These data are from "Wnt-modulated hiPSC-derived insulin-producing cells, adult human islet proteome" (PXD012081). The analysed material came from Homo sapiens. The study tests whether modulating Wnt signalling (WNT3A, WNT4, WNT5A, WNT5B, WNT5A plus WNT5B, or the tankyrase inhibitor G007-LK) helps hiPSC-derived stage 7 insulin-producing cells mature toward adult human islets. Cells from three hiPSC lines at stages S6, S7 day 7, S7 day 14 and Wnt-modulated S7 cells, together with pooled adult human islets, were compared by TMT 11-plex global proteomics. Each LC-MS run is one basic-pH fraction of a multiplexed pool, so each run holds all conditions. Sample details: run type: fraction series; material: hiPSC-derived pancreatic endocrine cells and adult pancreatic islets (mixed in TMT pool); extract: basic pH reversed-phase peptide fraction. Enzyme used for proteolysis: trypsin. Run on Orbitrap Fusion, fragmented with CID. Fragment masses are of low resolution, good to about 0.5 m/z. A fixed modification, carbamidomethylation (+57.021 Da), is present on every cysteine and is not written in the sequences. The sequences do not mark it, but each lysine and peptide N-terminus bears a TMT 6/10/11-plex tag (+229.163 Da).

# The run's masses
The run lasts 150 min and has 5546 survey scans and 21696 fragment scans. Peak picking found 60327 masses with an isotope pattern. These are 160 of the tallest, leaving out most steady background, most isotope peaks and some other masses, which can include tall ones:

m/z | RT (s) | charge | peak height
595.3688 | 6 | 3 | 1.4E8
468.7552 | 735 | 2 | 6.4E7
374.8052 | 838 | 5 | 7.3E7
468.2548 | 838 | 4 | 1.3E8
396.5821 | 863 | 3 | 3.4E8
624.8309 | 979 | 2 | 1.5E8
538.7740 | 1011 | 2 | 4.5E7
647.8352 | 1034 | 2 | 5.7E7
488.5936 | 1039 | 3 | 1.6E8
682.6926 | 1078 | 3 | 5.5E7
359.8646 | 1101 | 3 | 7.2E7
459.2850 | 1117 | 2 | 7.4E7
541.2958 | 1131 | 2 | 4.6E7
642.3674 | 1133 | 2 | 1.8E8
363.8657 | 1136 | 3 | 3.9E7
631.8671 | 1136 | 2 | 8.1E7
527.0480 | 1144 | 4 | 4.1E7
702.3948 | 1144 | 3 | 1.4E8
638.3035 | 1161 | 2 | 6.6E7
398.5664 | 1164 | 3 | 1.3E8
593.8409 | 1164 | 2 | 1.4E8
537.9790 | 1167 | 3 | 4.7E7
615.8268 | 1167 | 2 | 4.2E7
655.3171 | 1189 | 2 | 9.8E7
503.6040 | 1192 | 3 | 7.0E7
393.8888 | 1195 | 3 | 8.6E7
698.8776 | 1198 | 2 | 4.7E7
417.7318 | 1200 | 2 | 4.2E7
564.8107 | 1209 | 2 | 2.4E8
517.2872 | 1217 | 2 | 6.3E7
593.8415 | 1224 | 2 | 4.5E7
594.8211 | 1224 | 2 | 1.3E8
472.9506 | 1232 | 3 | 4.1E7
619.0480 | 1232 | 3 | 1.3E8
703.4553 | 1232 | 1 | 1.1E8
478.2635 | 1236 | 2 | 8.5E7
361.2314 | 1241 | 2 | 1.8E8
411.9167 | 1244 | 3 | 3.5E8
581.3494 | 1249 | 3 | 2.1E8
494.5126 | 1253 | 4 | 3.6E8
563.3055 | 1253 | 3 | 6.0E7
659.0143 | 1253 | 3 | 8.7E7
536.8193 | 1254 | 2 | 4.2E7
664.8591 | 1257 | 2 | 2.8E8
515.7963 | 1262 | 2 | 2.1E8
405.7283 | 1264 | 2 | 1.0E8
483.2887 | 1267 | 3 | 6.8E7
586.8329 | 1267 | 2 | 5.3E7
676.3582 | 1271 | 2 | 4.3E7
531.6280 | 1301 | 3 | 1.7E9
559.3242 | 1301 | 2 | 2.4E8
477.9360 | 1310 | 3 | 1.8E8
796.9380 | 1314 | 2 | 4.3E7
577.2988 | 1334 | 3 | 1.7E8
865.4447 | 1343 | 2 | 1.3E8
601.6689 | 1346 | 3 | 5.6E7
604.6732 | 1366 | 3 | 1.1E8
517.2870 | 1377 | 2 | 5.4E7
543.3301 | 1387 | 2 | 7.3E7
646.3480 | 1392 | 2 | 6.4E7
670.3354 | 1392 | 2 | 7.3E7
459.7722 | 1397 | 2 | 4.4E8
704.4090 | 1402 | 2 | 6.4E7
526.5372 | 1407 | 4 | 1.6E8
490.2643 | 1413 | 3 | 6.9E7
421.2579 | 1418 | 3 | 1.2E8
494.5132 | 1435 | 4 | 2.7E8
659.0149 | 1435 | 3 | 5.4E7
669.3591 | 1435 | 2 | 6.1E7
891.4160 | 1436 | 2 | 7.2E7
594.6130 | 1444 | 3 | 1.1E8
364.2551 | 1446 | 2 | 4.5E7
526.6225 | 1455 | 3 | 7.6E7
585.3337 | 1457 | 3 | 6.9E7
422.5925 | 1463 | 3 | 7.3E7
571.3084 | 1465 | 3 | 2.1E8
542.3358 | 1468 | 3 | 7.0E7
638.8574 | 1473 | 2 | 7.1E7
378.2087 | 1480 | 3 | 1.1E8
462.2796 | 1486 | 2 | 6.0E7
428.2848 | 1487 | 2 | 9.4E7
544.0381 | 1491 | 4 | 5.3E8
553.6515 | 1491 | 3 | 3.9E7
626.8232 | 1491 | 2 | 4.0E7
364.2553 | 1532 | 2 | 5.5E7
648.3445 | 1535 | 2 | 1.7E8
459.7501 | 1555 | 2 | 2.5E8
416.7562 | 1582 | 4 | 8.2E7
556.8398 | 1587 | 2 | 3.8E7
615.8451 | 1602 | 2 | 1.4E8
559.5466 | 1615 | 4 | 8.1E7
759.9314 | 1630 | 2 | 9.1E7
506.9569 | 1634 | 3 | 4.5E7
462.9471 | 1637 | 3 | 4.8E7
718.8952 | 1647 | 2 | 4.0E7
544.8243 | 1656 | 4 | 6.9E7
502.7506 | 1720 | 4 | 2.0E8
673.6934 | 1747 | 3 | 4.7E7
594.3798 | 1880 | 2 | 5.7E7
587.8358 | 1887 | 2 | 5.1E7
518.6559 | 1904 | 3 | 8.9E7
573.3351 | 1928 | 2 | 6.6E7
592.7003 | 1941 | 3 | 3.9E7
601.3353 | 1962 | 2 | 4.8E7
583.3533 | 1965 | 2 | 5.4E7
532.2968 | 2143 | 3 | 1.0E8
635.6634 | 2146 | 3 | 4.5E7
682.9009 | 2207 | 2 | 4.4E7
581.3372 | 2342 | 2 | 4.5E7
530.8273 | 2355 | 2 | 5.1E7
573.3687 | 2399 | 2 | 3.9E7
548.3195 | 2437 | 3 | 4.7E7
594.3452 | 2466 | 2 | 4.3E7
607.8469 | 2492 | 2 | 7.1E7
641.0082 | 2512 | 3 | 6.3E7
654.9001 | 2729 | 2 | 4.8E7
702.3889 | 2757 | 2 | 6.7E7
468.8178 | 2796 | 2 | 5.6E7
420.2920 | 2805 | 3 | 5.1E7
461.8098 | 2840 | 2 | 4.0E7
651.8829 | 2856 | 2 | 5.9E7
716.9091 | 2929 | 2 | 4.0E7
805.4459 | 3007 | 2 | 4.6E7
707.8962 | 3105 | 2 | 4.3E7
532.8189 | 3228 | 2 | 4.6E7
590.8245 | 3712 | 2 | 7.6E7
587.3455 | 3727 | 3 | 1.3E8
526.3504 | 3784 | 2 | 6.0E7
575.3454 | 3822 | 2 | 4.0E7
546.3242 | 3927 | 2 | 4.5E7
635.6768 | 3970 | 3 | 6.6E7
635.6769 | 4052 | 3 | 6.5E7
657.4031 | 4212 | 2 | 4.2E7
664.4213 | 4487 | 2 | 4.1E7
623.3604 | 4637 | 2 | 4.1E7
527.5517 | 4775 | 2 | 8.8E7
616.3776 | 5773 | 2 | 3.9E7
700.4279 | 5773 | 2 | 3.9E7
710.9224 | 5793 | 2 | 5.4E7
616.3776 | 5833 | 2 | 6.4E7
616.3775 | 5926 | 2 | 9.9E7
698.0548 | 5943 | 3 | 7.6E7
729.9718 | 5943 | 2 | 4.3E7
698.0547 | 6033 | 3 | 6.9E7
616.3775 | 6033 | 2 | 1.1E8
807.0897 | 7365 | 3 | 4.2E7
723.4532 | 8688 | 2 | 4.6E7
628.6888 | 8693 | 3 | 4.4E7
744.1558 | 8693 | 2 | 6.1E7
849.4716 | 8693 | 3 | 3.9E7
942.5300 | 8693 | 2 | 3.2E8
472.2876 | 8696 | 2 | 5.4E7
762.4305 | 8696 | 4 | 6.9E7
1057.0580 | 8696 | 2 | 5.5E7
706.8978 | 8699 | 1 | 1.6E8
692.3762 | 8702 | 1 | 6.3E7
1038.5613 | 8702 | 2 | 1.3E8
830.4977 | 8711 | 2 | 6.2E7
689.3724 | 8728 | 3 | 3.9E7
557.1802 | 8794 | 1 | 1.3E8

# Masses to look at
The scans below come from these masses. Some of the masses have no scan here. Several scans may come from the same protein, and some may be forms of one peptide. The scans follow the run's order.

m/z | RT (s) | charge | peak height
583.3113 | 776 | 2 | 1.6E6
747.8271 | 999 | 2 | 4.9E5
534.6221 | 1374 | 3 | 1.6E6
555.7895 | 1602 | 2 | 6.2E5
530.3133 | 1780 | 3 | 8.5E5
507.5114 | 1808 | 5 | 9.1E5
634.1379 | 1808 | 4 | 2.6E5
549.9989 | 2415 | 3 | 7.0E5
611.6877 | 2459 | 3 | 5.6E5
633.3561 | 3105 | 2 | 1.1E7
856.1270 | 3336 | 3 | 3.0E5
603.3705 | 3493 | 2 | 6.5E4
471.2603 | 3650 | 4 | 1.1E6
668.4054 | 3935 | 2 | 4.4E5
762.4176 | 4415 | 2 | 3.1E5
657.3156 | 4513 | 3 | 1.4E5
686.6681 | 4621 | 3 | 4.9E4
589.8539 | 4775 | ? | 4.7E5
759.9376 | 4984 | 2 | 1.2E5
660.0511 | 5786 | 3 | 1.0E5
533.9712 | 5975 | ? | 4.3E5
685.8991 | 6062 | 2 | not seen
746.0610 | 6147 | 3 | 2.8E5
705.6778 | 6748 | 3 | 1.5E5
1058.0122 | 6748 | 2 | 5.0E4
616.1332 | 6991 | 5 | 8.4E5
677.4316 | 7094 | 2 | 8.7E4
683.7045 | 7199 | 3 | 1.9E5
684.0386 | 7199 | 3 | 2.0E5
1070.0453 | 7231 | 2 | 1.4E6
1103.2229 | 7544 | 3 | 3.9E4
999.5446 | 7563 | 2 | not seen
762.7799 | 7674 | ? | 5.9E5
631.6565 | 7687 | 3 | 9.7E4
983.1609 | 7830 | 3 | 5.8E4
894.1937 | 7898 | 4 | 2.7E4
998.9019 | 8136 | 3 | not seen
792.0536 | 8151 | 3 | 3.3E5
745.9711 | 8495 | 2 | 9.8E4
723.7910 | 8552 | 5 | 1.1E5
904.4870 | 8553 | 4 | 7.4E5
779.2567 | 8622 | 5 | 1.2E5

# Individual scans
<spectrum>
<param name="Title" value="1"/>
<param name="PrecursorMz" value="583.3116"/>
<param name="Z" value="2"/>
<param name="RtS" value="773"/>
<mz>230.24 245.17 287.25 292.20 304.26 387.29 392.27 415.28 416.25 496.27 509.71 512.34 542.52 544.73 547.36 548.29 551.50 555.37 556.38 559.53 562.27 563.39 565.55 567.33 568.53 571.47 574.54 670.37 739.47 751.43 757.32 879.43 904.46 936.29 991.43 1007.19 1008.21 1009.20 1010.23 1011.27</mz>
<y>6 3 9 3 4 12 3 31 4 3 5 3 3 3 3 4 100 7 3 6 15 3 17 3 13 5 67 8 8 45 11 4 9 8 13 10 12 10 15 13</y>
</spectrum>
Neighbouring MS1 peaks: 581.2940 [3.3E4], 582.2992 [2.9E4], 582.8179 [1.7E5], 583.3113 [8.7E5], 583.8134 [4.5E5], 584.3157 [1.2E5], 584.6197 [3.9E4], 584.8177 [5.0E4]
Leading candidate: GQPASSFSR
Confidence: secure, 99%
Source protein: Transcription elongation factor SPT6 (SUPT6H, Q7KZ85)
Marked peaks: 496.27 [y4+], 292.20 [y5++], 751.43 [y7+], 879.43 [y8+], 287.25 [b1+], 415.28 [b2+], 512.34 [b3+], 670.37 [b5+], 757.32 [b6+], 904.46 [b7+], 991.43 [b8+], 245.17 [y2-NH3+], 392.27 [y3-NH3+], 739.47 [b6-H2O+], 387.29 [a2+], 555.37 [a4+], 574.54 [p-H2O++], 416.25 [b2+ 13C]

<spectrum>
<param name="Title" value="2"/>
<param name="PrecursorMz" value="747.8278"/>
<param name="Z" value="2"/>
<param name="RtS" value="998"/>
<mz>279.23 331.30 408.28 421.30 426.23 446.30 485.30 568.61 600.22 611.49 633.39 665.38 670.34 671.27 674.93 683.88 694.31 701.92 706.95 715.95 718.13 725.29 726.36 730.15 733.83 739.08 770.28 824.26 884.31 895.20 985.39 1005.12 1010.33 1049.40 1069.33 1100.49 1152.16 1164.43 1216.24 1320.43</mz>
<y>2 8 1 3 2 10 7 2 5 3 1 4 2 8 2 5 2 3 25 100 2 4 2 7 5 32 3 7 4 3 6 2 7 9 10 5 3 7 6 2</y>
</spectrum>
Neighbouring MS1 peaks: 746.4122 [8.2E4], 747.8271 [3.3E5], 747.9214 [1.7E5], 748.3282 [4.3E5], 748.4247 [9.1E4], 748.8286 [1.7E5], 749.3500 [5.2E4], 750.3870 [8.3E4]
Leading candidate: unidentified

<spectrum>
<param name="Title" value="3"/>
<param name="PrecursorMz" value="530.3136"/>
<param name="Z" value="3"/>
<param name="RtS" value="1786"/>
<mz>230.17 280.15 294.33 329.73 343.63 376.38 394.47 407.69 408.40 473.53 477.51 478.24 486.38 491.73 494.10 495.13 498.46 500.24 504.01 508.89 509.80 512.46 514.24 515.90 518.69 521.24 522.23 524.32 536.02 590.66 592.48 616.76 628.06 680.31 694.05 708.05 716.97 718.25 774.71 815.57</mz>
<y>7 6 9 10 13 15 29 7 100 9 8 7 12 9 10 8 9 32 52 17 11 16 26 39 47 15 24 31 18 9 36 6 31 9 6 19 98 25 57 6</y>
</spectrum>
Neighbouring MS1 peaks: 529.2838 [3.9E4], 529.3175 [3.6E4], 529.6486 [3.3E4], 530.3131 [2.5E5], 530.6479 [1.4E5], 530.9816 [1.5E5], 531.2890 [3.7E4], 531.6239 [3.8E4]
Leading candidate: KVEPSALACR
Confidence: secure, 99%
Source protein: Lysine-specific demethylase 3A (KDM3A, Q9Y4C1)
Marked peaks: 294.33 [b1++], 815.57 [b3+], 408.40 [b3++], 500.24 [b5++], 536.02 [b6++], 592.48 [b7++], 628.06 [b8++], 708.05 [b9++], 524.32 [p-H2O+++]

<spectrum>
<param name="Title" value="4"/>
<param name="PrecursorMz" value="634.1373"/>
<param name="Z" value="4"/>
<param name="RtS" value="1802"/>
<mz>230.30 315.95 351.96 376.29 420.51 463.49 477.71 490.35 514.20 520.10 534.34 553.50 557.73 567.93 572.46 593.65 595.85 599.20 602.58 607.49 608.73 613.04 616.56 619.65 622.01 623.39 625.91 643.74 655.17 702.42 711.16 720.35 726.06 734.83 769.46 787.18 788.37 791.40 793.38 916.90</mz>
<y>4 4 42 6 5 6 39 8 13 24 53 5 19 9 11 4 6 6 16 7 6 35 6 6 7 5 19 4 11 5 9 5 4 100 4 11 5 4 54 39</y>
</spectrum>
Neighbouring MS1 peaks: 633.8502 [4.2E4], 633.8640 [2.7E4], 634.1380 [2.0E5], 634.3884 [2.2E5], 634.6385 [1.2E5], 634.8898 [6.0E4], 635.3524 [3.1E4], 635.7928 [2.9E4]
Leading candidate: KDHNIPQESPKPVK
Confidence: secure, 99%
Source protein: Isoform 2 of Myosin-10 (MYH10, P35580-2) (or a close relative)
Marked peaks: 376.29 [y1+], 572.46 [y3+], 514.20 [y5++], 557.73 [y6++], 622.01 [y7++], 734.83 [y9++], 490.35 [y9+++], 916.90 [y12++], 702.42 [b2+], 351.96 [b2++], 420.51 [b3++], 477.71 [b4++], 711.16 [b8++], 613.04 [y7-H2O++]

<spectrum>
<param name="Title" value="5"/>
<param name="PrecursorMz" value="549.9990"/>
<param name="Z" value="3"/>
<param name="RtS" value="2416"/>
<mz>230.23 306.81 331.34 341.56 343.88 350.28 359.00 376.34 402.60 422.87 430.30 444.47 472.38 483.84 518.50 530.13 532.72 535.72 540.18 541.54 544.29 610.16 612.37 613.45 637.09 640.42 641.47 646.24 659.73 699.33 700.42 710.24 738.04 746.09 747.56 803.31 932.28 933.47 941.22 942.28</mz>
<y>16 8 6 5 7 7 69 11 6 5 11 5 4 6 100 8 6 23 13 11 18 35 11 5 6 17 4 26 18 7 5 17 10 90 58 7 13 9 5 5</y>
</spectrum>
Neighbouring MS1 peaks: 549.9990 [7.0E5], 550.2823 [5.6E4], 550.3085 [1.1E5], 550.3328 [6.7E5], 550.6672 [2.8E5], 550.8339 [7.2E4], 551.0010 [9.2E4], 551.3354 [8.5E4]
Leading candidate: TVPLYESPRK
Confidence: secure, 99%
Source protein: DNA damage-binding protein 1 (DDB1, Q16531)
Marked peaks: 376.34 [y1+], 359.00 [y4++], 610.16 [y8++], 659.73 [y9++], 331.34 [b1+], 430.30 [b2+], 640.42 [b4+], 803.31 [b5+], 637.09 [b9++], 612.37 [y3-NH3+ or a4+], 544.29 [p-H2O+++], 641.47 [b4+ 13C]

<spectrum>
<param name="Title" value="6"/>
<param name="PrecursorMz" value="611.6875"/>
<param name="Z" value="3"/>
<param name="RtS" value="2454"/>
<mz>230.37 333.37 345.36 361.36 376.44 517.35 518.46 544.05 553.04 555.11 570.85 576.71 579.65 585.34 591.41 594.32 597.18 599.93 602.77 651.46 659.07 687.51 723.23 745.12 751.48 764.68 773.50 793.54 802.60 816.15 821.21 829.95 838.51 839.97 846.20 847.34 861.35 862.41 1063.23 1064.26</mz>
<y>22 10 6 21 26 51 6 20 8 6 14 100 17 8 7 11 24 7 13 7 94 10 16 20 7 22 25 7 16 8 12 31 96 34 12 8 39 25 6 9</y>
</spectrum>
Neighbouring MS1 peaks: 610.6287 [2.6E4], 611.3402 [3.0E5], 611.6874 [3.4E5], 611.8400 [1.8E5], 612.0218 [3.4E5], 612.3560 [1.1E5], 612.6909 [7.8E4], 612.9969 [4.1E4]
Leading candidate: DGDVIKTEGATLR
Confidence: secure, 99%
Source protein: Endoribonuclease LACTB2 (LACTB2, Q53H82)
Marked peaks: 517.35 [y5+], 553.04 [y8++], 745.12 [y12++], 345.36 [b1+], 594.32 [b7++], 687.51 [b9++], 723.23 [b10++], 773.50 [b11++], 829.95 [b12++], 585.34 [b7-H2O++], 764.68 [b11-H2O++], 821.21 [b12-H2O++], 544.05 [b6++ or y8-H2O++], 659.07 [y10++ or b8++], 518.46 [y5+ 13C]

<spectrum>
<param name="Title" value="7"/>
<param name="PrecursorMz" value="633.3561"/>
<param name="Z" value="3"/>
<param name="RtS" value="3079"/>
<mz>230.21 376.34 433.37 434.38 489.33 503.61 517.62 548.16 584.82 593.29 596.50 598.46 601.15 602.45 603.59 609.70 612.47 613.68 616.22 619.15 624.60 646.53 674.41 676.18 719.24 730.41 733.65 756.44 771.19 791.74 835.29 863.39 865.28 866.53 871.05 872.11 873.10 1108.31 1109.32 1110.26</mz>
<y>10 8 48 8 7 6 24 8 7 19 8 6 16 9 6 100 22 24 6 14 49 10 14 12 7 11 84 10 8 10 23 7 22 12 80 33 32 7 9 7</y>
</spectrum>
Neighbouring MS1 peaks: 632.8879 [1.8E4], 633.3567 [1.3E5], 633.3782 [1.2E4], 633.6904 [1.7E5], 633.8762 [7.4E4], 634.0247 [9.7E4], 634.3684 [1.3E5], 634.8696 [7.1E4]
Leading candidate: SATLQFRPGYDGK
Confidence: secure, 99%
Source protein: Protein sidekick-1 (SDK1, Q7Z5N4)
Marked peaks: 376.34 [y1+], 548.16 [y3+], 865.28 [y6+], 584.82 [y8++], 791.74 [y12++], 489.33 [b3+], 602.45 [b4+], 730.41 [b5+], 517.62 [b7++], 676.18 [b10++], 733.65 [b11++], 433.37 [y2+ or y6++]

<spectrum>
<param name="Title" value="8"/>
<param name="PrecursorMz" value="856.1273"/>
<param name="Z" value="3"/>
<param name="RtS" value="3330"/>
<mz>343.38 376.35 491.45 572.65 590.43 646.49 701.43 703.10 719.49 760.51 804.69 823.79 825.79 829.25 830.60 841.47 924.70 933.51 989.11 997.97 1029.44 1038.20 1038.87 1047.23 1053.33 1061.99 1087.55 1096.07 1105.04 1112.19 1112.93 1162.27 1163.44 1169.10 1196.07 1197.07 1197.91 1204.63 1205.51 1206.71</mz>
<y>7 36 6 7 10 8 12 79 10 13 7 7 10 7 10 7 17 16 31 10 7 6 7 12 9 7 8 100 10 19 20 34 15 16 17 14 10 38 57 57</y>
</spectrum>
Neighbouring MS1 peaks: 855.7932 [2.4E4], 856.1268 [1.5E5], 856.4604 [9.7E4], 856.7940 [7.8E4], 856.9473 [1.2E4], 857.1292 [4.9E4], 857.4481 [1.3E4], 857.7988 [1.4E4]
Leading candidate: LTQECGEDLSKQEVDK
Confidence: secure, 99%
Source protein: DNA-directed RNA polymerase III subunit RPC5 (POLR3E, Q9NVU0)
Marked peaks: 376.35 [y1+], 491.45 [y2+], 590.43 [y3+], 719.49 [y4+], 1204.63 [y6+], 646.49 [y7++], 703.10 [y8++], 760.51 [y9++], 933.51 [y12++], 997.97 [y13++], 1061.99 [y14++], 1112.93 [y15++], 343.38 [b1+], 701.43 [b4+], 1047.23 [b7+], 1162.27 [b8+], 989.11 [b13++], 1038.87 [b14++], 1096.07 [b15++], 924.70 [b12++ or y12-H2O++], 1087.55 [b15-NH3++ or b15-H2O++], 1163.44 [b8+ 13C]

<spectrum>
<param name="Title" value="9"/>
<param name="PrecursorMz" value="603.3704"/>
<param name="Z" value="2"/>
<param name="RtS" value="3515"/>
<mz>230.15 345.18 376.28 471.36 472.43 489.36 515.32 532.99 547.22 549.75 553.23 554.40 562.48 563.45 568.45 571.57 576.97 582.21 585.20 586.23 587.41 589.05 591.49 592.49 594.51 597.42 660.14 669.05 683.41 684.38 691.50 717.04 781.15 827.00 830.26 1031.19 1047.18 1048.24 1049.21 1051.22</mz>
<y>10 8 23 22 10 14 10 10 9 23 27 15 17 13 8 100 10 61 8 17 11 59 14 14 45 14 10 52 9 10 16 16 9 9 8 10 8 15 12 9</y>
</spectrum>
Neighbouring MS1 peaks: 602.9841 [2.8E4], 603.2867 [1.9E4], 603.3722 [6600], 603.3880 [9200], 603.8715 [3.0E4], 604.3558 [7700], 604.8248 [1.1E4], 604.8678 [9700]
Leading candidate: DAVAMLK
Confidence: secure, 98%
Source protein: Lysine-specific demethylase 3A (KDM3A, Q9Y4C1)
Marked peaks: 376.28 [y1+], 489.36 [y2+], 691.50 [y4+], 345.18 [b1+], 515.32 [b3+], 586.23 [b4+], 471.36 [y2-H2O+], 594.51 [p-H2O++], 472.43 [y2-H2O+ 13C]

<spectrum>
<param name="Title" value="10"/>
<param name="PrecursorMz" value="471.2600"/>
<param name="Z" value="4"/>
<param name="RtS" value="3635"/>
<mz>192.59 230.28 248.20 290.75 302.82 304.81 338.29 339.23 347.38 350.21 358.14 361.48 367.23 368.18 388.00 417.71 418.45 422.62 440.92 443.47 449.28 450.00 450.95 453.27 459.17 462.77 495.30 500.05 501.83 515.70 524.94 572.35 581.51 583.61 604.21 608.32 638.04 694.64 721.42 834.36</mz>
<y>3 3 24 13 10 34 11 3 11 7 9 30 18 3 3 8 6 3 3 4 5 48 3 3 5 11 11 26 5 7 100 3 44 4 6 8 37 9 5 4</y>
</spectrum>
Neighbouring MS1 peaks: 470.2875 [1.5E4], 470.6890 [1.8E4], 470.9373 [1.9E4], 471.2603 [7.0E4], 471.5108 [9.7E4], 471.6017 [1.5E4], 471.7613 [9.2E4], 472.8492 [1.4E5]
Leading candidate: HQLILPAFEHEYR
Confidence: secure, 99%
Source protein: mRNA (2'-O-methyladenosine-N(6)-)-methyltransferase (PCIF1, Q9H4Z3)
Marked peaks: 338.29 [y2+], 604.21 [y4+], 302.82 [y4++], 440.92 [y6++], 524.94 [y8++], 581.51 [y9++], 638.04 [y10++], 694.64 [y11++], 367.23 [b1+], 495.30 [b2+], 248.20 [b2++], 608.32 [b3+], 304.81 [b3++], 721.42 [b4+], 361.48 [b4++], 834.36 [b5+], 417.71 [b5++], 501.83 [b7++], 449.28 [y3-H2O+], 368.18 [b1+ 13C]

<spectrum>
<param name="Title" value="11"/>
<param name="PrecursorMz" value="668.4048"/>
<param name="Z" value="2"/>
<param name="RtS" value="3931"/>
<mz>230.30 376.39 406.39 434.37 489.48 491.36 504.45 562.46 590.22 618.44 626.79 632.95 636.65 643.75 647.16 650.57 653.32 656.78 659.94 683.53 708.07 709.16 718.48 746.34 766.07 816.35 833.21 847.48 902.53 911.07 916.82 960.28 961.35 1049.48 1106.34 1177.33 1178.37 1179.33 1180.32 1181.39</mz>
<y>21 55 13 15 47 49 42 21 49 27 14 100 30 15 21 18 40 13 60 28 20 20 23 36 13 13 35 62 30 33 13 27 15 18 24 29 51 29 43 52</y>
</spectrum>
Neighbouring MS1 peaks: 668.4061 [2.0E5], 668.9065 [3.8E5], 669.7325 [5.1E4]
Leading candidate: GFGVQELK
Confidence: secure, 99%
Source protein: tRNA-specific adenosine deaminase 1 (ADAT1, Q9BUB4)
Marked peaks: 376.39 [y1+], 489.48 [y2+], 618.44 [y3+], 746.34 [y4+], 902.53 [y6+], 1049.48 [y7+], 434.37 [b2+], 491.36 [b3+], 590.22 [b4+], 718.48 [b5+], 847.48 [b6+], 406.39 [a2+], 562.46 [a4+]

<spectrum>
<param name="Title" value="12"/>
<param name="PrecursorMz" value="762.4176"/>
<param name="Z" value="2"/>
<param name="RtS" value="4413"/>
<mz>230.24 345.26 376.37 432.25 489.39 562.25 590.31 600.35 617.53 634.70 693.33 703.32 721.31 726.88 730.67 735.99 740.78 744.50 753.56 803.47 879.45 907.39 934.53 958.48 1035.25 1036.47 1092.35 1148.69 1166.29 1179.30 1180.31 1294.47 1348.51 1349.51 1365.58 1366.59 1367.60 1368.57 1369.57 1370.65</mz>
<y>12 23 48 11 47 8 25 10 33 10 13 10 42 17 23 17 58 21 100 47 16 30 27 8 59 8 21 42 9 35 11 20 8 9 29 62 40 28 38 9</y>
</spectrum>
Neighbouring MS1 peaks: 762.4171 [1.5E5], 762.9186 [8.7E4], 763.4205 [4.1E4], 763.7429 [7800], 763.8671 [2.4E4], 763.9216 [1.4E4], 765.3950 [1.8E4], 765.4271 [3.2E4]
Leading candidate: DSGTMWQLK
Confidence: secure, 99%
Source protein: U3 small nucleolar RNA-associated protein 6 homolog (UTP6, Q9NYH9)
Marked peaks: 376.37 [y1+], 617.53 [y3+], 803.47 [y4+], 934.53 [y5+], 1092.35 [y7+], 1179.30 [y8+], 345.26 [b1+], 432.25 [b2+], 590.31 [b4+], 721.31 [b5+], 907.39 [b6+], 1148.69 [b8+], 600.35 [y3-NH3+], 703.32 [b5-H2O+], 562.25 [a4+], 693.33 [a5+], 879.45 [a6+], 489.39 [y2+ or b3+], 1035.25 [b7+ or y6+], 753.56 [p-H2O++], 1180.31 [y8+ 13C]

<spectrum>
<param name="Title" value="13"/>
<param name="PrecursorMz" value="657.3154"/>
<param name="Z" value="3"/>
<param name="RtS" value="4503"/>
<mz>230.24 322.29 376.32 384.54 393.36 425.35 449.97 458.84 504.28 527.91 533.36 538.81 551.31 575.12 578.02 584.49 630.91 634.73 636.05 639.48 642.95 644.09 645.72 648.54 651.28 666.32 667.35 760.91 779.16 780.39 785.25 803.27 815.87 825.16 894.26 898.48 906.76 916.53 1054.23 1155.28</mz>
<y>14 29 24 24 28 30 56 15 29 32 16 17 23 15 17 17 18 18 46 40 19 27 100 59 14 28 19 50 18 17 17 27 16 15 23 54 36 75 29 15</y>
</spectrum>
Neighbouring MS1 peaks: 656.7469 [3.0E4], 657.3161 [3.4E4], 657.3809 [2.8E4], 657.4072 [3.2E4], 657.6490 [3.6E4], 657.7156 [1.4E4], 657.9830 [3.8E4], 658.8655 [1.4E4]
Leading candidate: NCPTTICDLDTQFR
Confidence: secure, 99%
Source protein: Sortilin-related receptor (SORL1, Q92673)
Marked peaks: 322.29 [y2+], 449.97 [y3+], 551.31 [y4+], 666.32 [y5+], 779.16 [y6+], 894.26 [y7+], 1054.23 [y8+], 527.91 [y8++], 584.49 [y9++], 634.73 [y10++], 504.28 [b2+], 803.27 [b5+], 916.53 [b6+], 458.84 [b6++], 538.81 [b7++], 760.91 [b11++], 825.16 [b12++], 898.48 [b13++], 785.25 [b5-H2O+], 815.87 [b12-H2O++], 651.28 [p-H2O+++]

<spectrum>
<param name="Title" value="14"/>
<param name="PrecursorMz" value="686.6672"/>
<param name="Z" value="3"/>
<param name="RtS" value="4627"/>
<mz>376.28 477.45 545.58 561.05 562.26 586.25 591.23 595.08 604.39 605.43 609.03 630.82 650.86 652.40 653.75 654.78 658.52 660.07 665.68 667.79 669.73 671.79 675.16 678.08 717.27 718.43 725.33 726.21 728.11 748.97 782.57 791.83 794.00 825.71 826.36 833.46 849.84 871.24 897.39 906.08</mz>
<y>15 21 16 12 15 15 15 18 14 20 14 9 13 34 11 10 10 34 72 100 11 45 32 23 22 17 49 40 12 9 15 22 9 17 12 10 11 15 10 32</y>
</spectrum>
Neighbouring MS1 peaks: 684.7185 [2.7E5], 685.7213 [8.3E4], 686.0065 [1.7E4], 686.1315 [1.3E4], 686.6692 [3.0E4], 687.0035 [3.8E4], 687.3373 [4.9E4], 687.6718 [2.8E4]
Leading candidate: NFILDQCNVYN(+0.98)SGQR
Confidence: outside chance, 35%
Close rivals: NFILDQCNVYNSGQ(+0.98)R (outside chance, 10%)
Localization is not certain.
Source protein: Heterogeneous nuclear ribonucleoprotein U-like protein 2 (HNRNPUL2, Q1KMD3), if the peptide is right
Marked peaks for the first candidate: 562.26 [y5+], 725.33 [y6+], 728.11 [y12++], 604.39 [b3+], 717.27 [b4+], 561.05 [b7++], 667.79 [b9++], 748.97 [b10++], 609.03 [b8-H2O++], 658.52 [b9-H2O++]

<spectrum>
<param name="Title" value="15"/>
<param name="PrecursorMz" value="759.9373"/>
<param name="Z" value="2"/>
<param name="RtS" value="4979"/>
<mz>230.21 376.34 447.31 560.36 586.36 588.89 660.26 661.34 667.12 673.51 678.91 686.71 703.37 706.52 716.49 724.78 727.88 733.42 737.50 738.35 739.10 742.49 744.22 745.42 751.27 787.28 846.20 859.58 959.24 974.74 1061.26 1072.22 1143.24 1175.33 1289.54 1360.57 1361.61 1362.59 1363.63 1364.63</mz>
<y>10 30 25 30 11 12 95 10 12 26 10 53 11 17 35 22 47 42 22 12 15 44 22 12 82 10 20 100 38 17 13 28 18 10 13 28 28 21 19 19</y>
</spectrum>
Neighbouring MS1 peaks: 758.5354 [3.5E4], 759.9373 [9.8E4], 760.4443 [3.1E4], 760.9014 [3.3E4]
Leading candidate: NNSDWLLAK
Confidence: secure, 99%
Source protein: NAD-capped RNA hydrolase NUDT12 (NUDT12, Q9BQG2)
Marked peaks: 376.34 [y1+], 447.31 [y2+], 560.36 [y3+], 673.51 [y4+], 859.58 [y5+], 974.74 [y6+], 660.26 [b4+], 846.20 [b5+], 959.24 [b6+], 751.27 [p-H2O++], 661.34 [b4+ 13C]

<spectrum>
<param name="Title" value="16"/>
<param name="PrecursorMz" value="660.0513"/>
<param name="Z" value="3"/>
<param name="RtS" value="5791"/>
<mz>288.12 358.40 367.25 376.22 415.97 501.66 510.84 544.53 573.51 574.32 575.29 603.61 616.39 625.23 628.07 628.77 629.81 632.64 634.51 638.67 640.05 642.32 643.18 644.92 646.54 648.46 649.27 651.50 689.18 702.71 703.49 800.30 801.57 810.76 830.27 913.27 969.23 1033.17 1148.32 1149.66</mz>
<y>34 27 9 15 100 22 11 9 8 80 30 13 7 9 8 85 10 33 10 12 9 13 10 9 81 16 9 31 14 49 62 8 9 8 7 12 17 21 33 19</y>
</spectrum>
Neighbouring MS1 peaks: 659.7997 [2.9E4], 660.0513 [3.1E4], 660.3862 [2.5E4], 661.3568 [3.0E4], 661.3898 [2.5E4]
Leading candidate: TRLDN(+0.98)GVTGFIPTK
Confidence: uncertain, 55%
Source protein: Transcription elongation factor SPT6 (SUPT6H, Q7KZ85), if the peptide is right
Marked peaks: 376.22 [y1+], 574.32 [y3+], 288.12 [y3++], 632.64 [y10++], 358.40 [b4++], 830.27 [b5+], 415.97 [b5++], 544.53 [b8++], 646.54 [b10++], 702.71 [b11++], 575.29 [y3+ 13C]

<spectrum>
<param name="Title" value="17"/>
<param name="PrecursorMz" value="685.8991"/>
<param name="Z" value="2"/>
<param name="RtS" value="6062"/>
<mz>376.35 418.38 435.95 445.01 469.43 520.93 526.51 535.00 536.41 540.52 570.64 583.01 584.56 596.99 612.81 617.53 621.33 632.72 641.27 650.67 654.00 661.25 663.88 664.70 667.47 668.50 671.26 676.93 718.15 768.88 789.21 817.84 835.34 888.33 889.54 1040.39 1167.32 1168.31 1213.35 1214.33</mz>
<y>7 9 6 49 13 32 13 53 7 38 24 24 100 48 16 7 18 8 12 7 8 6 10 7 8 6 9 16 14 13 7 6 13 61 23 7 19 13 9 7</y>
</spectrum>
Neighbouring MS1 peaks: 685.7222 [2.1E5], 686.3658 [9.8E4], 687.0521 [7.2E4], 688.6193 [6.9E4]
Leading candidate: TM(+15.99)KDFVR
Confidence: favoured, 70%
Source protein: Tectonin beta-propeller repeat-containing protein 1 (TECPR1, Q7Z6L1), if the peptide is right
Marked peaks: 536.41 [y4+], 1040.39 [y6+], 520.93 [y6++], 835.34 [b3+], 676.93 [p-H2O++]

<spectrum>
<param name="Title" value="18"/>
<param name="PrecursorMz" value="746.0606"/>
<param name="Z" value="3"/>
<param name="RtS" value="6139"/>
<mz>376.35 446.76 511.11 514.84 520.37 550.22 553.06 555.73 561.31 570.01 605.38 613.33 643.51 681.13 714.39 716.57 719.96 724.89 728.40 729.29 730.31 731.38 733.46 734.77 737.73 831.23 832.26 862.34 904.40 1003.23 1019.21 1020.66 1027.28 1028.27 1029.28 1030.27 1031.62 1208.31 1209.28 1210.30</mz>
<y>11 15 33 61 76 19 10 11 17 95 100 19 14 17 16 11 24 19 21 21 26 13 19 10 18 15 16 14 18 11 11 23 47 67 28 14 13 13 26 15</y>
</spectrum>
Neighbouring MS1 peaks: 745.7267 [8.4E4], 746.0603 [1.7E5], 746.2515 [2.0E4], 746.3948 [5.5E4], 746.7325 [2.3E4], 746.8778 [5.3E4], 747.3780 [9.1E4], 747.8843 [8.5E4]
Leading candidate: unknown

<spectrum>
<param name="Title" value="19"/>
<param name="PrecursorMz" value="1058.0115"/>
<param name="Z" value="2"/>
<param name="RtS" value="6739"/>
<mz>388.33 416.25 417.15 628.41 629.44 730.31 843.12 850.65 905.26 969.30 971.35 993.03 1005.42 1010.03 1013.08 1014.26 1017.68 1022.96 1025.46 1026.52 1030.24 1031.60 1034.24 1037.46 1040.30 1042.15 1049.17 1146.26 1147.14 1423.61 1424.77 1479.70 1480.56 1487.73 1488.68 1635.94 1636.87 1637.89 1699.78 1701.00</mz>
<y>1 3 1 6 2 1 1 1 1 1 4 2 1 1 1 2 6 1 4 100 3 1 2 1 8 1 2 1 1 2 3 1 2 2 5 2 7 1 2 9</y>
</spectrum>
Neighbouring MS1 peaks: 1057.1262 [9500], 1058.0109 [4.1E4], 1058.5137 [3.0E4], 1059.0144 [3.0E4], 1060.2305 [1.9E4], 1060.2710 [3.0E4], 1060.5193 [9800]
Leading candidate: WPDFNQEAYVGGTM(+15.99)VR
Confidence: probable, 90%
Source protein: Polypeptide N-acetylgalactosaminyltransferase 2 (GALNT2, Q10471)
Marked peaks: 1699.78 [y15+], 416.25 [b1+], 628.41 [b3+], 1017.68 [b6+], 1479.70 [b10+], 388.33 [a1+], 417.15 [b1+ 13C], 629.44 [b3+ 13C]

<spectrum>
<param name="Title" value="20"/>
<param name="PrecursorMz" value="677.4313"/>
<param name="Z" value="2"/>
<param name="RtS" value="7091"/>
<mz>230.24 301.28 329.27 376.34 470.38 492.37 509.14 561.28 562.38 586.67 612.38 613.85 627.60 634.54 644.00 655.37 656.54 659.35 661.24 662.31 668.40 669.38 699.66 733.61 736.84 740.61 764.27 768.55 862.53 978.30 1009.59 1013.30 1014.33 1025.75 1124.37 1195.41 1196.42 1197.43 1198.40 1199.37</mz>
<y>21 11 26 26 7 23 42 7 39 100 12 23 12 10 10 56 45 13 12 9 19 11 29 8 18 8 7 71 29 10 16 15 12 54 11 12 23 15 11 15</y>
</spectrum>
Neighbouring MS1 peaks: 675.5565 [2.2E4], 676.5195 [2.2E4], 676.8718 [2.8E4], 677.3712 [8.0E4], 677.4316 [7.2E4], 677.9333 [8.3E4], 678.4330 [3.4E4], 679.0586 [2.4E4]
Leading candidate: VYYLPLK
Confidence: secure, 99%
Source protein: Phosphatidylinositol N-acetylglucosaminyltransferase subunit A (PIGA, P37287)
Marked peaks: 376.34 [y1+], 586.67 [y3+], 699.66 [y4+], 862.53 [y5+], 1025.75 [y6+], 329.27 [b1+], 492.37 [b2+], 655.37 [b3+], 768.55 [b4+], 301.28 [a1+], 627.60 [a3+], 668.40 [p-H2O++]

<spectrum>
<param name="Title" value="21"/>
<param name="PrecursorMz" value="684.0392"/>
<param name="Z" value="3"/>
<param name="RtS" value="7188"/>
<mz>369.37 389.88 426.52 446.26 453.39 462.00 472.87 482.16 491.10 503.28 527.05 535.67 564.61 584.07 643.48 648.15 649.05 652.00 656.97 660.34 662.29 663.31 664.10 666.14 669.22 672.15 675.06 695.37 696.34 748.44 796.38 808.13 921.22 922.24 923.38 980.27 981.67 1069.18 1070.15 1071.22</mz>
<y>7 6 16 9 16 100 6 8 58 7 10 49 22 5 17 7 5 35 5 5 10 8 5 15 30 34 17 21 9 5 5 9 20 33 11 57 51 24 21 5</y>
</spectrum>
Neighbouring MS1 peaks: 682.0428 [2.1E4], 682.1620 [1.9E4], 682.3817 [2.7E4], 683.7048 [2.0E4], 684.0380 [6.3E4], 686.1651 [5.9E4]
Leading candidate: SSVYANAFPSTPVNPLR as its M+1 isotope
Confidence: probable, 90%
Source protein: Maltase-glucoamylase (MGAM, O43451)
Marked peaks: 695.37 [y6+], 796.38 [y7+], 980.27 [y9+], 491.10 [y9++], 564.61 [y10++], 656.97 [y12++], 503.28 [b3+], 666.14 [b4+], 922.24 [b7+], 1069.18 [b8+], 535.67 [b8++], 696.34 [y6+ 13C], 923.38 [b7+ 13C]

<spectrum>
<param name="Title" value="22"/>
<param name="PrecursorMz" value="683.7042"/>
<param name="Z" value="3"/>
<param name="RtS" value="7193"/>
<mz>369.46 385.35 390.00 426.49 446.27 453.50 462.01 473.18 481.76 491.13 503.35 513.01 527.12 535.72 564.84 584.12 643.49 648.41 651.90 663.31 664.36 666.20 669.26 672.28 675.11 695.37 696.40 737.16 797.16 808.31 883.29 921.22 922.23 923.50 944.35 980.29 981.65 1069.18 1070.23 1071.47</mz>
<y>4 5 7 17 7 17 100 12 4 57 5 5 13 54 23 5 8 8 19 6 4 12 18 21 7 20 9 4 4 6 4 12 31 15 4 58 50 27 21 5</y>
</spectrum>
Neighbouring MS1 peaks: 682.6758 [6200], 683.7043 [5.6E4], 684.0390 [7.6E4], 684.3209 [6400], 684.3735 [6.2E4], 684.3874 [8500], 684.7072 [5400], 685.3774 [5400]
Leading candidate: SSVYANAFPSTPVNPLR
Confidence: secure, 99%
Source protein: Maltase-glucoamylase (MGAM, O43451)
Marked peaks: 695.37 [y6+], 883.29 [y8+], 980.29 [y9+], 491.13 [y9++], 666.20 [b4+], 737.16 [b5+], 922.23 [b7+], 535.72 [b8++], 584.12 [b9++], 696.40 [y6+ 13C]

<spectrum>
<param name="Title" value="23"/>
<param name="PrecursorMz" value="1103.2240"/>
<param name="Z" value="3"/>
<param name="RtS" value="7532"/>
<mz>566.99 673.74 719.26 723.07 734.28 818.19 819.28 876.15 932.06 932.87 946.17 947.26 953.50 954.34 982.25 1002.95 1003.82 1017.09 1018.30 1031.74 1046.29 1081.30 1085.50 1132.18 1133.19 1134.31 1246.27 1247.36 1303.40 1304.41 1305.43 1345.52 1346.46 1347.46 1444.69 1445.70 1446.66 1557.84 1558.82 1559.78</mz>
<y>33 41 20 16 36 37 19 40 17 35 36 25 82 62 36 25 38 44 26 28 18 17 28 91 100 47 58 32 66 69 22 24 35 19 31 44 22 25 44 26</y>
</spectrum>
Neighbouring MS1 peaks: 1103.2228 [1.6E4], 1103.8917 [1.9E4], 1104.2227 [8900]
Leading candidate: CISEVQANN(+0.98)VVLGQYVGNPDGEGEATK
Confidence: outside chance, 35%
Close rivals: CISEVQAN(+0.98)NVVLGQYVGNPDGEGEATK (outside chance, 30%); CISEVQ(+0.98)ANNVVLGQYVGNPDGEGEATK (outside chance, 20%)
Localization is not certain.
Source protein: Glucose-6-phosphate 1-dehydrogenase (G6PD, P11413)
Marked peaks for the first candidate: 734.28 [y5+], 1132.18 [y9+], 1303.40 [y11+], 876.15 [y15++], 932.87 [y16++], 982.25 [y17++], 719.26 [b4+], 818.19 [b5+], 946.17 [b6+], 1017.09 [b7+], 1345.52 [b10+], 1444.69 [b11+], 953.50 [b15++], 1002.95 [b16++], 1031.74 [y18++ or b17++], 1246.27 [y10+ or b9+], 819.28 [b5+ 13C], 947.26 [b6+ 13C]

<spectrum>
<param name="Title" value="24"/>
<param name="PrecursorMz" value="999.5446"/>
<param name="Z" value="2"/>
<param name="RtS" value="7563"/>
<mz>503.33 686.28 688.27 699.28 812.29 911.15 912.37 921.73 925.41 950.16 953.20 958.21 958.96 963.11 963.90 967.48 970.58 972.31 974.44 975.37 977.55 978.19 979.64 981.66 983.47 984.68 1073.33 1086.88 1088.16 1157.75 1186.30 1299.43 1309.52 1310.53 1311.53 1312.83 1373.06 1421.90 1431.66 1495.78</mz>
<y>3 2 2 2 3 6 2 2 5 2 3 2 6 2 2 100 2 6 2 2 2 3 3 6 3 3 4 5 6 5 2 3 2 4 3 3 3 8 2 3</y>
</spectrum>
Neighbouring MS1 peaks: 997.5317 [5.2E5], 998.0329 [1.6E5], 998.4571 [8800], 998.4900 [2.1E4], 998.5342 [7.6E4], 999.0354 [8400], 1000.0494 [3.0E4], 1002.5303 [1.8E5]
Leading candidate: EGSPVLLNCLM(+15.99)YK
Confidence: probable, 90%
Source protein: Dolichyl-diphosphooligosaccharide--protein glycosyltransferase subunit STT3A (STT3A, P46977)
Marked peaks: 686.28 [y3+], 1073.33 [y6+], 1495.78 [y10+], 503.33 [b3+], 699.28 [b5+], 812.29 [b6+], 925.41 [b7+], 1431.66 [a11+]

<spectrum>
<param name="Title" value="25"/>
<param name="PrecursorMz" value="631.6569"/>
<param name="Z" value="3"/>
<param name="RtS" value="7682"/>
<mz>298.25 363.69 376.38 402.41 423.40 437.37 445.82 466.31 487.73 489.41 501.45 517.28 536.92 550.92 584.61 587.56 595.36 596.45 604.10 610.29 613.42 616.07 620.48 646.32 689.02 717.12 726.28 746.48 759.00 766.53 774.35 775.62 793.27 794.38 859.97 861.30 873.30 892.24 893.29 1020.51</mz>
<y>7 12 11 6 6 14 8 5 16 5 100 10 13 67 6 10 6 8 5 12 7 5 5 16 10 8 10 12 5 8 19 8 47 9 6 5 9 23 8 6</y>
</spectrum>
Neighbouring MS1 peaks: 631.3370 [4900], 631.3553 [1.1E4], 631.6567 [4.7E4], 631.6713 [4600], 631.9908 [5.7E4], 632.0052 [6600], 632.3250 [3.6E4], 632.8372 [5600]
Leading candidate: VHEMFQVFEDVQR
Confidence: secure, 99%
Source protein: ATP-binding cassette sub-family D member 1 (ABCD1, P33897)
Marked peaks: 517.28 [y4+], 646.32 [y5+], 793.27 [y6+], 892.24 [y7+], 1020.51 [y8+], 466.31 [b2+], 595.36 [b3+], 298.25 [b3++], 726.28 [b4+], 363.69 [b4++], 873.30 [b5+], 437.37 [b5++], 501.45 [b6++], 550.92 [b7++], 689.02 [b9++], 746.48 [b10++], 859.97 [b12++], 794.38 [y6+ 13C], 893.29 [y7+ 13C]

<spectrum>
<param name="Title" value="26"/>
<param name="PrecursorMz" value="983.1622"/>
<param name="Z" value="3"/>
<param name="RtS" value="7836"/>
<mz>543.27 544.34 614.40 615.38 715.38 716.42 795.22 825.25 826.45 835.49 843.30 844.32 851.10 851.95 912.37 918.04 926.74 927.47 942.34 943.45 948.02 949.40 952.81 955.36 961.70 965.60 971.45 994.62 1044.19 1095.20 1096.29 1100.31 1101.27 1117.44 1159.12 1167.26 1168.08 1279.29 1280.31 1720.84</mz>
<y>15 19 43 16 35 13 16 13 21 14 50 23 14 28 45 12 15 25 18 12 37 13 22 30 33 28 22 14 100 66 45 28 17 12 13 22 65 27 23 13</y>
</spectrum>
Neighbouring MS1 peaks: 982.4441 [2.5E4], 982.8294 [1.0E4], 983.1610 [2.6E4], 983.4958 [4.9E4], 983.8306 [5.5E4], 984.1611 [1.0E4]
Leading candidate: DQVSCEFPSPETIQGTVQTPVTAAR
Confidence: probable, 90%
Source protein: G protein-regulated inducer of neurite outgrowth 3 (GPRIN3, Q6ZVF9)
Marked peaks: 715.38 [y7+], 843.30 [y8+], 942.34 [y9+], 1100.31 [y11+], 927.47 [y18++], 948.02 [b6+], 1095.20 [b7+], 1279.29 [b9+], 952.81 [b15++], 1117.44 [b18++], 1167.26 [b19++], 825.25 [y8-H2O+], 851.10 [b13-H2O++], 614.40 [y12++ or y6+], 716.42 [y7+ 13C], 844.32 [y8+ 13C], 943.45 [y9+ 13C], 1096.29 [b7+ 13C], 1101.27 [y11+ 13C], 1280.31 [b9+ 13C]

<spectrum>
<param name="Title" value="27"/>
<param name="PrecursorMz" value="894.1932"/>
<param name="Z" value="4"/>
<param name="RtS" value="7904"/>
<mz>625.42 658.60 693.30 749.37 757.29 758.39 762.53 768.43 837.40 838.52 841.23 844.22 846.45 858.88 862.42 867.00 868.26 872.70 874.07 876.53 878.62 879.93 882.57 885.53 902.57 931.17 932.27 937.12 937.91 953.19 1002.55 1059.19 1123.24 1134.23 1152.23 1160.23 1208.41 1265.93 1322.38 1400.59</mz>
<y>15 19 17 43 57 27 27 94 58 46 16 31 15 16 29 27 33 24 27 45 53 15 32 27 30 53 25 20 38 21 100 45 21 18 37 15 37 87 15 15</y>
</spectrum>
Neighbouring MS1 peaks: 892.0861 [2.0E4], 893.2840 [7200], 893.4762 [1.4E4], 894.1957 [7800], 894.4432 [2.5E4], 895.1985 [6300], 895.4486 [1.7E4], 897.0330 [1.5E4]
Leading candidate: WEIIAEDETKEAENQGLDISSPGM(+15.99)SGHR
Confidence: probable, 90%
Source protein: Transcription initiation factor TFIID subunit 7 (TAF7, Q15545)
Marked peaks: 757.29 [y7+], 844.22 [y8+], 931.17 [y9+], 837.40 [b10++], 1059.19 [b14++], 1123.24 [b15++], 1208.41 [b17++], 1265.93 [b18++], 1322.38 [b19++], 1400.59 [b21-NH3++ or b21-H2O++], 758.39 [y7+ 13C], 932.27 [y9+ 13C]

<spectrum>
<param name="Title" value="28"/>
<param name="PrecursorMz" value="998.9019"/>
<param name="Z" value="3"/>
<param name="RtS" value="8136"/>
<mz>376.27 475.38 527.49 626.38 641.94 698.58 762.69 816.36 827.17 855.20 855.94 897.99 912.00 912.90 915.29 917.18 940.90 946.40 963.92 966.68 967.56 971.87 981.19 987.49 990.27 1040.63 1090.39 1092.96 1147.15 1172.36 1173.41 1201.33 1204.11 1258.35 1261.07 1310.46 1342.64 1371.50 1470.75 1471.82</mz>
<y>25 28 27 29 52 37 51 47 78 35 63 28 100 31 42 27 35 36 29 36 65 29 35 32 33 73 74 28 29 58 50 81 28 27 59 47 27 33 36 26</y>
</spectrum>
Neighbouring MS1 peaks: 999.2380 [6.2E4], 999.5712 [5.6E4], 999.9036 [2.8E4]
Leading candidate: NNKPNAGQIQEGIGEAVNNIVK
Confidence: secure, 99%
Source protein: DENN domain-containing protein 5B (DENND5B, Q6ZUT9)
Marked peaks: 376.27 [y1+], 475.38 [y2+], 816.36 [y5+], 915.29 [y6+], 1172.36 [y9+], 1342.64 [y11+], 641.94 [b8++], 698.58 [b9++], 762.69 [b10++], 827.17 [b11++], 855.94 [b12++], 912.00 [b13++], 1040.63 [b16++], 1147.15 [b18++], 1204.11 [b19++], 1261.07 [b20++], 1310.46 [b21++], 1090.39 [y19++ or b17++], 1173.41 [y9+ 13C]

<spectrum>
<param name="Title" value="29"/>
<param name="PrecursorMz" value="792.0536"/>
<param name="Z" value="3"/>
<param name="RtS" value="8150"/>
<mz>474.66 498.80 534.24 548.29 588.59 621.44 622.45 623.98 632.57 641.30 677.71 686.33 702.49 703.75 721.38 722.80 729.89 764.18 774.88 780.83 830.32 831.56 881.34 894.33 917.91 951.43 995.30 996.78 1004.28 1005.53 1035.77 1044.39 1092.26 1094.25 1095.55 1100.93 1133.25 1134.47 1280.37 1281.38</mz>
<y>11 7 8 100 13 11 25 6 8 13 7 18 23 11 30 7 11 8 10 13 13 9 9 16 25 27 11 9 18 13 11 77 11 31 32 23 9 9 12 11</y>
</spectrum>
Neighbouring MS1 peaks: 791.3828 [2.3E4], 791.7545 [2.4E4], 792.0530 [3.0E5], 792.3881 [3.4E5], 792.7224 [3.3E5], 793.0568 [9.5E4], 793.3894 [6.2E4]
Leading candidate: TYQVCNVFESSQNNWLR
Confidence: secure, 99%
Source protein: Ephrin type-B receptor 2 (EPHB2, P29323)
Marked peaks: 702.49 [y5+], 830.32 [y6+], 1004.28 [y8+], 641.30 [y10++], 622.45 [b3+], 721.38 [b4+], 881.34 [b5+], 995.30 [b6+], 1094.25 [b7+], 621.44 [b8++], 686.33 [b9++], 894.33 [b13++], 951.43 [b14++], 1044.39 [b15++], 1100.93 [b16++]

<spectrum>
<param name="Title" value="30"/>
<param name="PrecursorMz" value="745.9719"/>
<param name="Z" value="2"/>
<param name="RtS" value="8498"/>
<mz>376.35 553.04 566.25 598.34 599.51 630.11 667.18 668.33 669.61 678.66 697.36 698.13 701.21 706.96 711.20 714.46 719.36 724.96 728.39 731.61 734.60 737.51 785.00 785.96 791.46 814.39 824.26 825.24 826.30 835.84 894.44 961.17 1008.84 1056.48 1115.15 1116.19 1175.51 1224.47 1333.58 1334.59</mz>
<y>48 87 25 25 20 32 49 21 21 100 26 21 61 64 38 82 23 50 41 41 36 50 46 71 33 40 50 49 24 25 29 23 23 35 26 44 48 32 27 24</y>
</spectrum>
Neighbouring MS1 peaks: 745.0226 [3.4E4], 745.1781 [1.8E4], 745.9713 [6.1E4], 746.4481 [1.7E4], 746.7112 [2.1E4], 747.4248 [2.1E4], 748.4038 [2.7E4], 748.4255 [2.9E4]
Leading candidate: SPAIFGVLTK
Confidence: uncertain, 60%
Source protein: Serine/threonine-protein kinase ATR (ATR, Q13535), if the peptide is right
Marked peaks: 376.35 [y1+], 598.34 [b4+]

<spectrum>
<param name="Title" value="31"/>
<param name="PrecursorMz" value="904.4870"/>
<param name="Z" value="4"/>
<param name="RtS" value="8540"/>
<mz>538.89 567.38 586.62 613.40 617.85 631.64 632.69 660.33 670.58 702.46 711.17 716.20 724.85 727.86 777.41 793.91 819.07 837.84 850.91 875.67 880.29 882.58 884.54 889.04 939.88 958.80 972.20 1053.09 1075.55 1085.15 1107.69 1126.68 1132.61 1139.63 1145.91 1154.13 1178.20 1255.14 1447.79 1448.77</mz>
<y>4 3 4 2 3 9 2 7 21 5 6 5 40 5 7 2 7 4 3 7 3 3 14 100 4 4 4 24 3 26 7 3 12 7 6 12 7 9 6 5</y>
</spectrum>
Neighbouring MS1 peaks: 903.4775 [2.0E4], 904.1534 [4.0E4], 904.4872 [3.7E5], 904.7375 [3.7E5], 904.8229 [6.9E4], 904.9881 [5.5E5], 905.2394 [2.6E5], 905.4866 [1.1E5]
Leading candidate: KLNFNGEGEPEELM(+15.99)VDNWRPAQPLK
Confidence: secure, 99%
Source protein: Carbonic anhydrase 2 (CA2, P00918)
Marked peaks: 882.58 [y6+], 1132.61 [b6+], 631.64 [b7++], 1447.79 [b9+], 724.85 [b9++], 958.80 [b13++], 1448.77 [b9+ 13C]

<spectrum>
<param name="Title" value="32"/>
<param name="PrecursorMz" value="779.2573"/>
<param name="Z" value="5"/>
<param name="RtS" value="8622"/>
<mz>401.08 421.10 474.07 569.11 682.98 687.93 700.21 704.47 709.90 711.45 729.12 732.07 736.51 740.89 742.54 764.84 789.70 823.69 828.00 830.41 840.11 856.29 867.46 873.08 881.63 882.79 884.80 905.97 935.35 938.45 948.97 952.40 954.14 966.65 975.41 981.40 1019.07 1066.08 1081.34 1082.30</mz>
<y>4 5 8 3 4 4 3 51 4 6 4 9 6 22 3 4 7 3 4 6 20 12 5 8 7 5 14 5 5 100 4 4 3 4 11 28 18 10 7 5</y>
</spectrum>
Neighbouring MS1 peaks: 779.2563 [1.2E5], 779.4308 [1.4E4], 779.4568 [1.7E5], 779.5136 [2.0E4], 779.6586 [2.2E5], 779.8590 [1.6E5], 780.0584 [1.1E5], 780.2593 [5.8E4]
Leading candidate: GLPAGDVLEPVQKPHEGPGEMGKPVVIPK
Confidence: probable, 90%
Source protein: Polypeptide N-acetylgalactosaminyltransferase 1 (GALNT1, Q10472)
Marked peaks: 881.63 [y6+], 1066.08 [y16++], 981.40 [y21+++], 1019.07 [y22+++], 882.79 [y6+ 13C]

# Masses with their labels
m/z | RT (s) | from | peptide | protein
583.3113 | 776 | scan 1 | GQPASSFSR | SUPT6H
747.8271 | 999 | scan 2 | not assigned | -
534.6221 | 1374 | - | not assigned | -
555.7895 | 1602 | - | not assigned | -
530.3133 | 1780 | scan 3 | KVEPSALACR | KDM3A
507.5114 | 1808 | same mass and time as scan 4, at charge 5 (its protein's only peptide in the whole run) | KDHNIPQESPKPVK | MYH10 (or a close relative) (rests on one peptide)
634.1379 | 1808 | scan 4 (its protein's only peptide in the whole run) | KDHNIPQESPKPVK | MYH10 (or a close relative) (rests on one peptide)
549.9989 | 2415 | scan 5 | TVPLYESPRK | DDB1
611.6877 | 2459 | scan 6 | DGDVIKTEGATLR | LACTB2
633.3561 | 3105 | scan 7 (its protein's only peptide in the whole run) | SATLQFRPGYDGK | SDK1 (rests on one peptide)
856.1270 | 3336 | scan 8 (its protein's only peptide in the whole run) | LTQECGEDLSKQEVDK | POLR3E (rests on one peptide)
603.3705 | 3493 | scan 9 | DAVAMLK | KDM3A
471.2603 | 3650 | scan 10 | HQLILPAFEHEYR | PCIF1
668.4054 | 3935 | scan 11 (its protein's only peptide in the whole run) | GFGVQELK | ADAT1 (rests on one peptide)
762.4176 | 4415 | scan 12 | DSGTMWQLK | UTP6
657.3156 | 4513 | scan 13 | NCPTTICDLDTQFR | SORL1
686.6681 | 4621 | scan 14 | NFILDQCNVYN(+0.98)SGQR (only a guess) | HNRNPUL2, if the peptide is right
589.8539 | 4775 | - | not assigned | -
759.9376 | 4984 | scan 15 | NNSDWLLAK | NUDT12
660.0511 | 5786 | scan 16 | TRLDN(+0.98)GVTGFIPTK (uncertain) | SUPT6H, if the peptide is right
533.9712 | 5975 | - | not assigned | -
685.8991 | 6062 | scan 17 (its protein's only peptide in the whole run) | TM(+15.99)KDFVR (uncertain) | TECPR1, if the peptide is right (rests on one peptide)
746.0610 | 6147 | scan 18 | not assigned | -
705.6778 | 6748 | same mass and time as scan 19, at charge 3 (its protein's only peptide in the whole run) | WPDFNQEAYVGGTM(+15.99)VR | GALNT2 (rests on one peptide)
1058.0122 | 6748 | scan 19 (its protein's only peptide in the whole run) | WPDFNQEAYVGGTM(+15.99)VR | GALNT2 (rests on one peptide)
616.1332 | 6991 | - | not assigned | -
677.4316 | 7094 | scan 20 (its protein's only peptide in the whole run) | VYYLPLK | PIGA (rests on one peptide)
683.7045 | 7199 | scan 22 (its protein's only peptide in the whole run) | SSVYANAFPSTPVNPLR | MGAM (rests on one peptide)
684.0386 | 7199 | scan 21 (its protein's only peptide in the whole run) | SSVYANAFPSTPVNPLR as its M+1 isotope | MGAM (rests on one peptide)
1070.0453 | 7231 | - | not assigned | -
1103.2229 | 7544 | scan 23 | CISEVQANN(+0.98)VVLGQYVGNPDGEGEATK (site uncertain) | G6PD
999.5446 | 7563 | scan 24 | EGSPVLLNCLM(+15.99)YK | STT3A
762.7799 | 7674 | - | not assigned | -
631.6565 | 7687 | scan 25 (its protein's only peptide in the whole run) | VHEMFQVFEDVQR | ABCD1 (rests on one peptide)
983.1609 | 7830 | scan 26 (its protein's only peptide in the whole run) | DQVSCEFPSPETIQGTVQTPVTAAR | GPRIN3 (rests on one peptide)
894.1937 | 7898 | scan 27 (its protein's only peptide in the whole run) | WEIIAEDETKEAENQGLDISSPGM(+15.99)SGHR | TAF7 (rests on one peptide)
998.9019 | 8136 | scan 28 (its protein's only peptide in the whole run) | NNKPNAGQIQEGIGEAVNNIVK | DENND5B (rests on one peptide)
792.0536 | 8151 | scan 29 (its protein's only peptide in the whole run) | TYQVCNVFESSQNNWLR | EPHB2 (rests on one peptide)
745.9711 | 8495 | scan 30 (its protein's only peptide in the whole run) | SPAIFGVLTK (uncertain) | ATR, if the peptide is right (rests on one peptide)
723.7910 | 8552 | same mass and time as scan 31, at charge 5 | KLNFNGEGEPEELM(+15.99)VDNWRPAQPLK | CA2
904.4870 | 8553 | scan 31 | KLNFNGEGEPEELM(+15.99)VDNWRPAQPLK | CA2
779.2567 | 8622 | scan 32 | GLPAGDVLEPVQKPHEGPGEMGKPVVIPK | GALNT1

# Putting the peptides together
- Scans 3 and 9: 2 peptides of Lysine-specific demethylase 3A (KDM3A, Q9Y4C1). These scans cover residues 471-480 and 1306-1312 of its 1321 residues.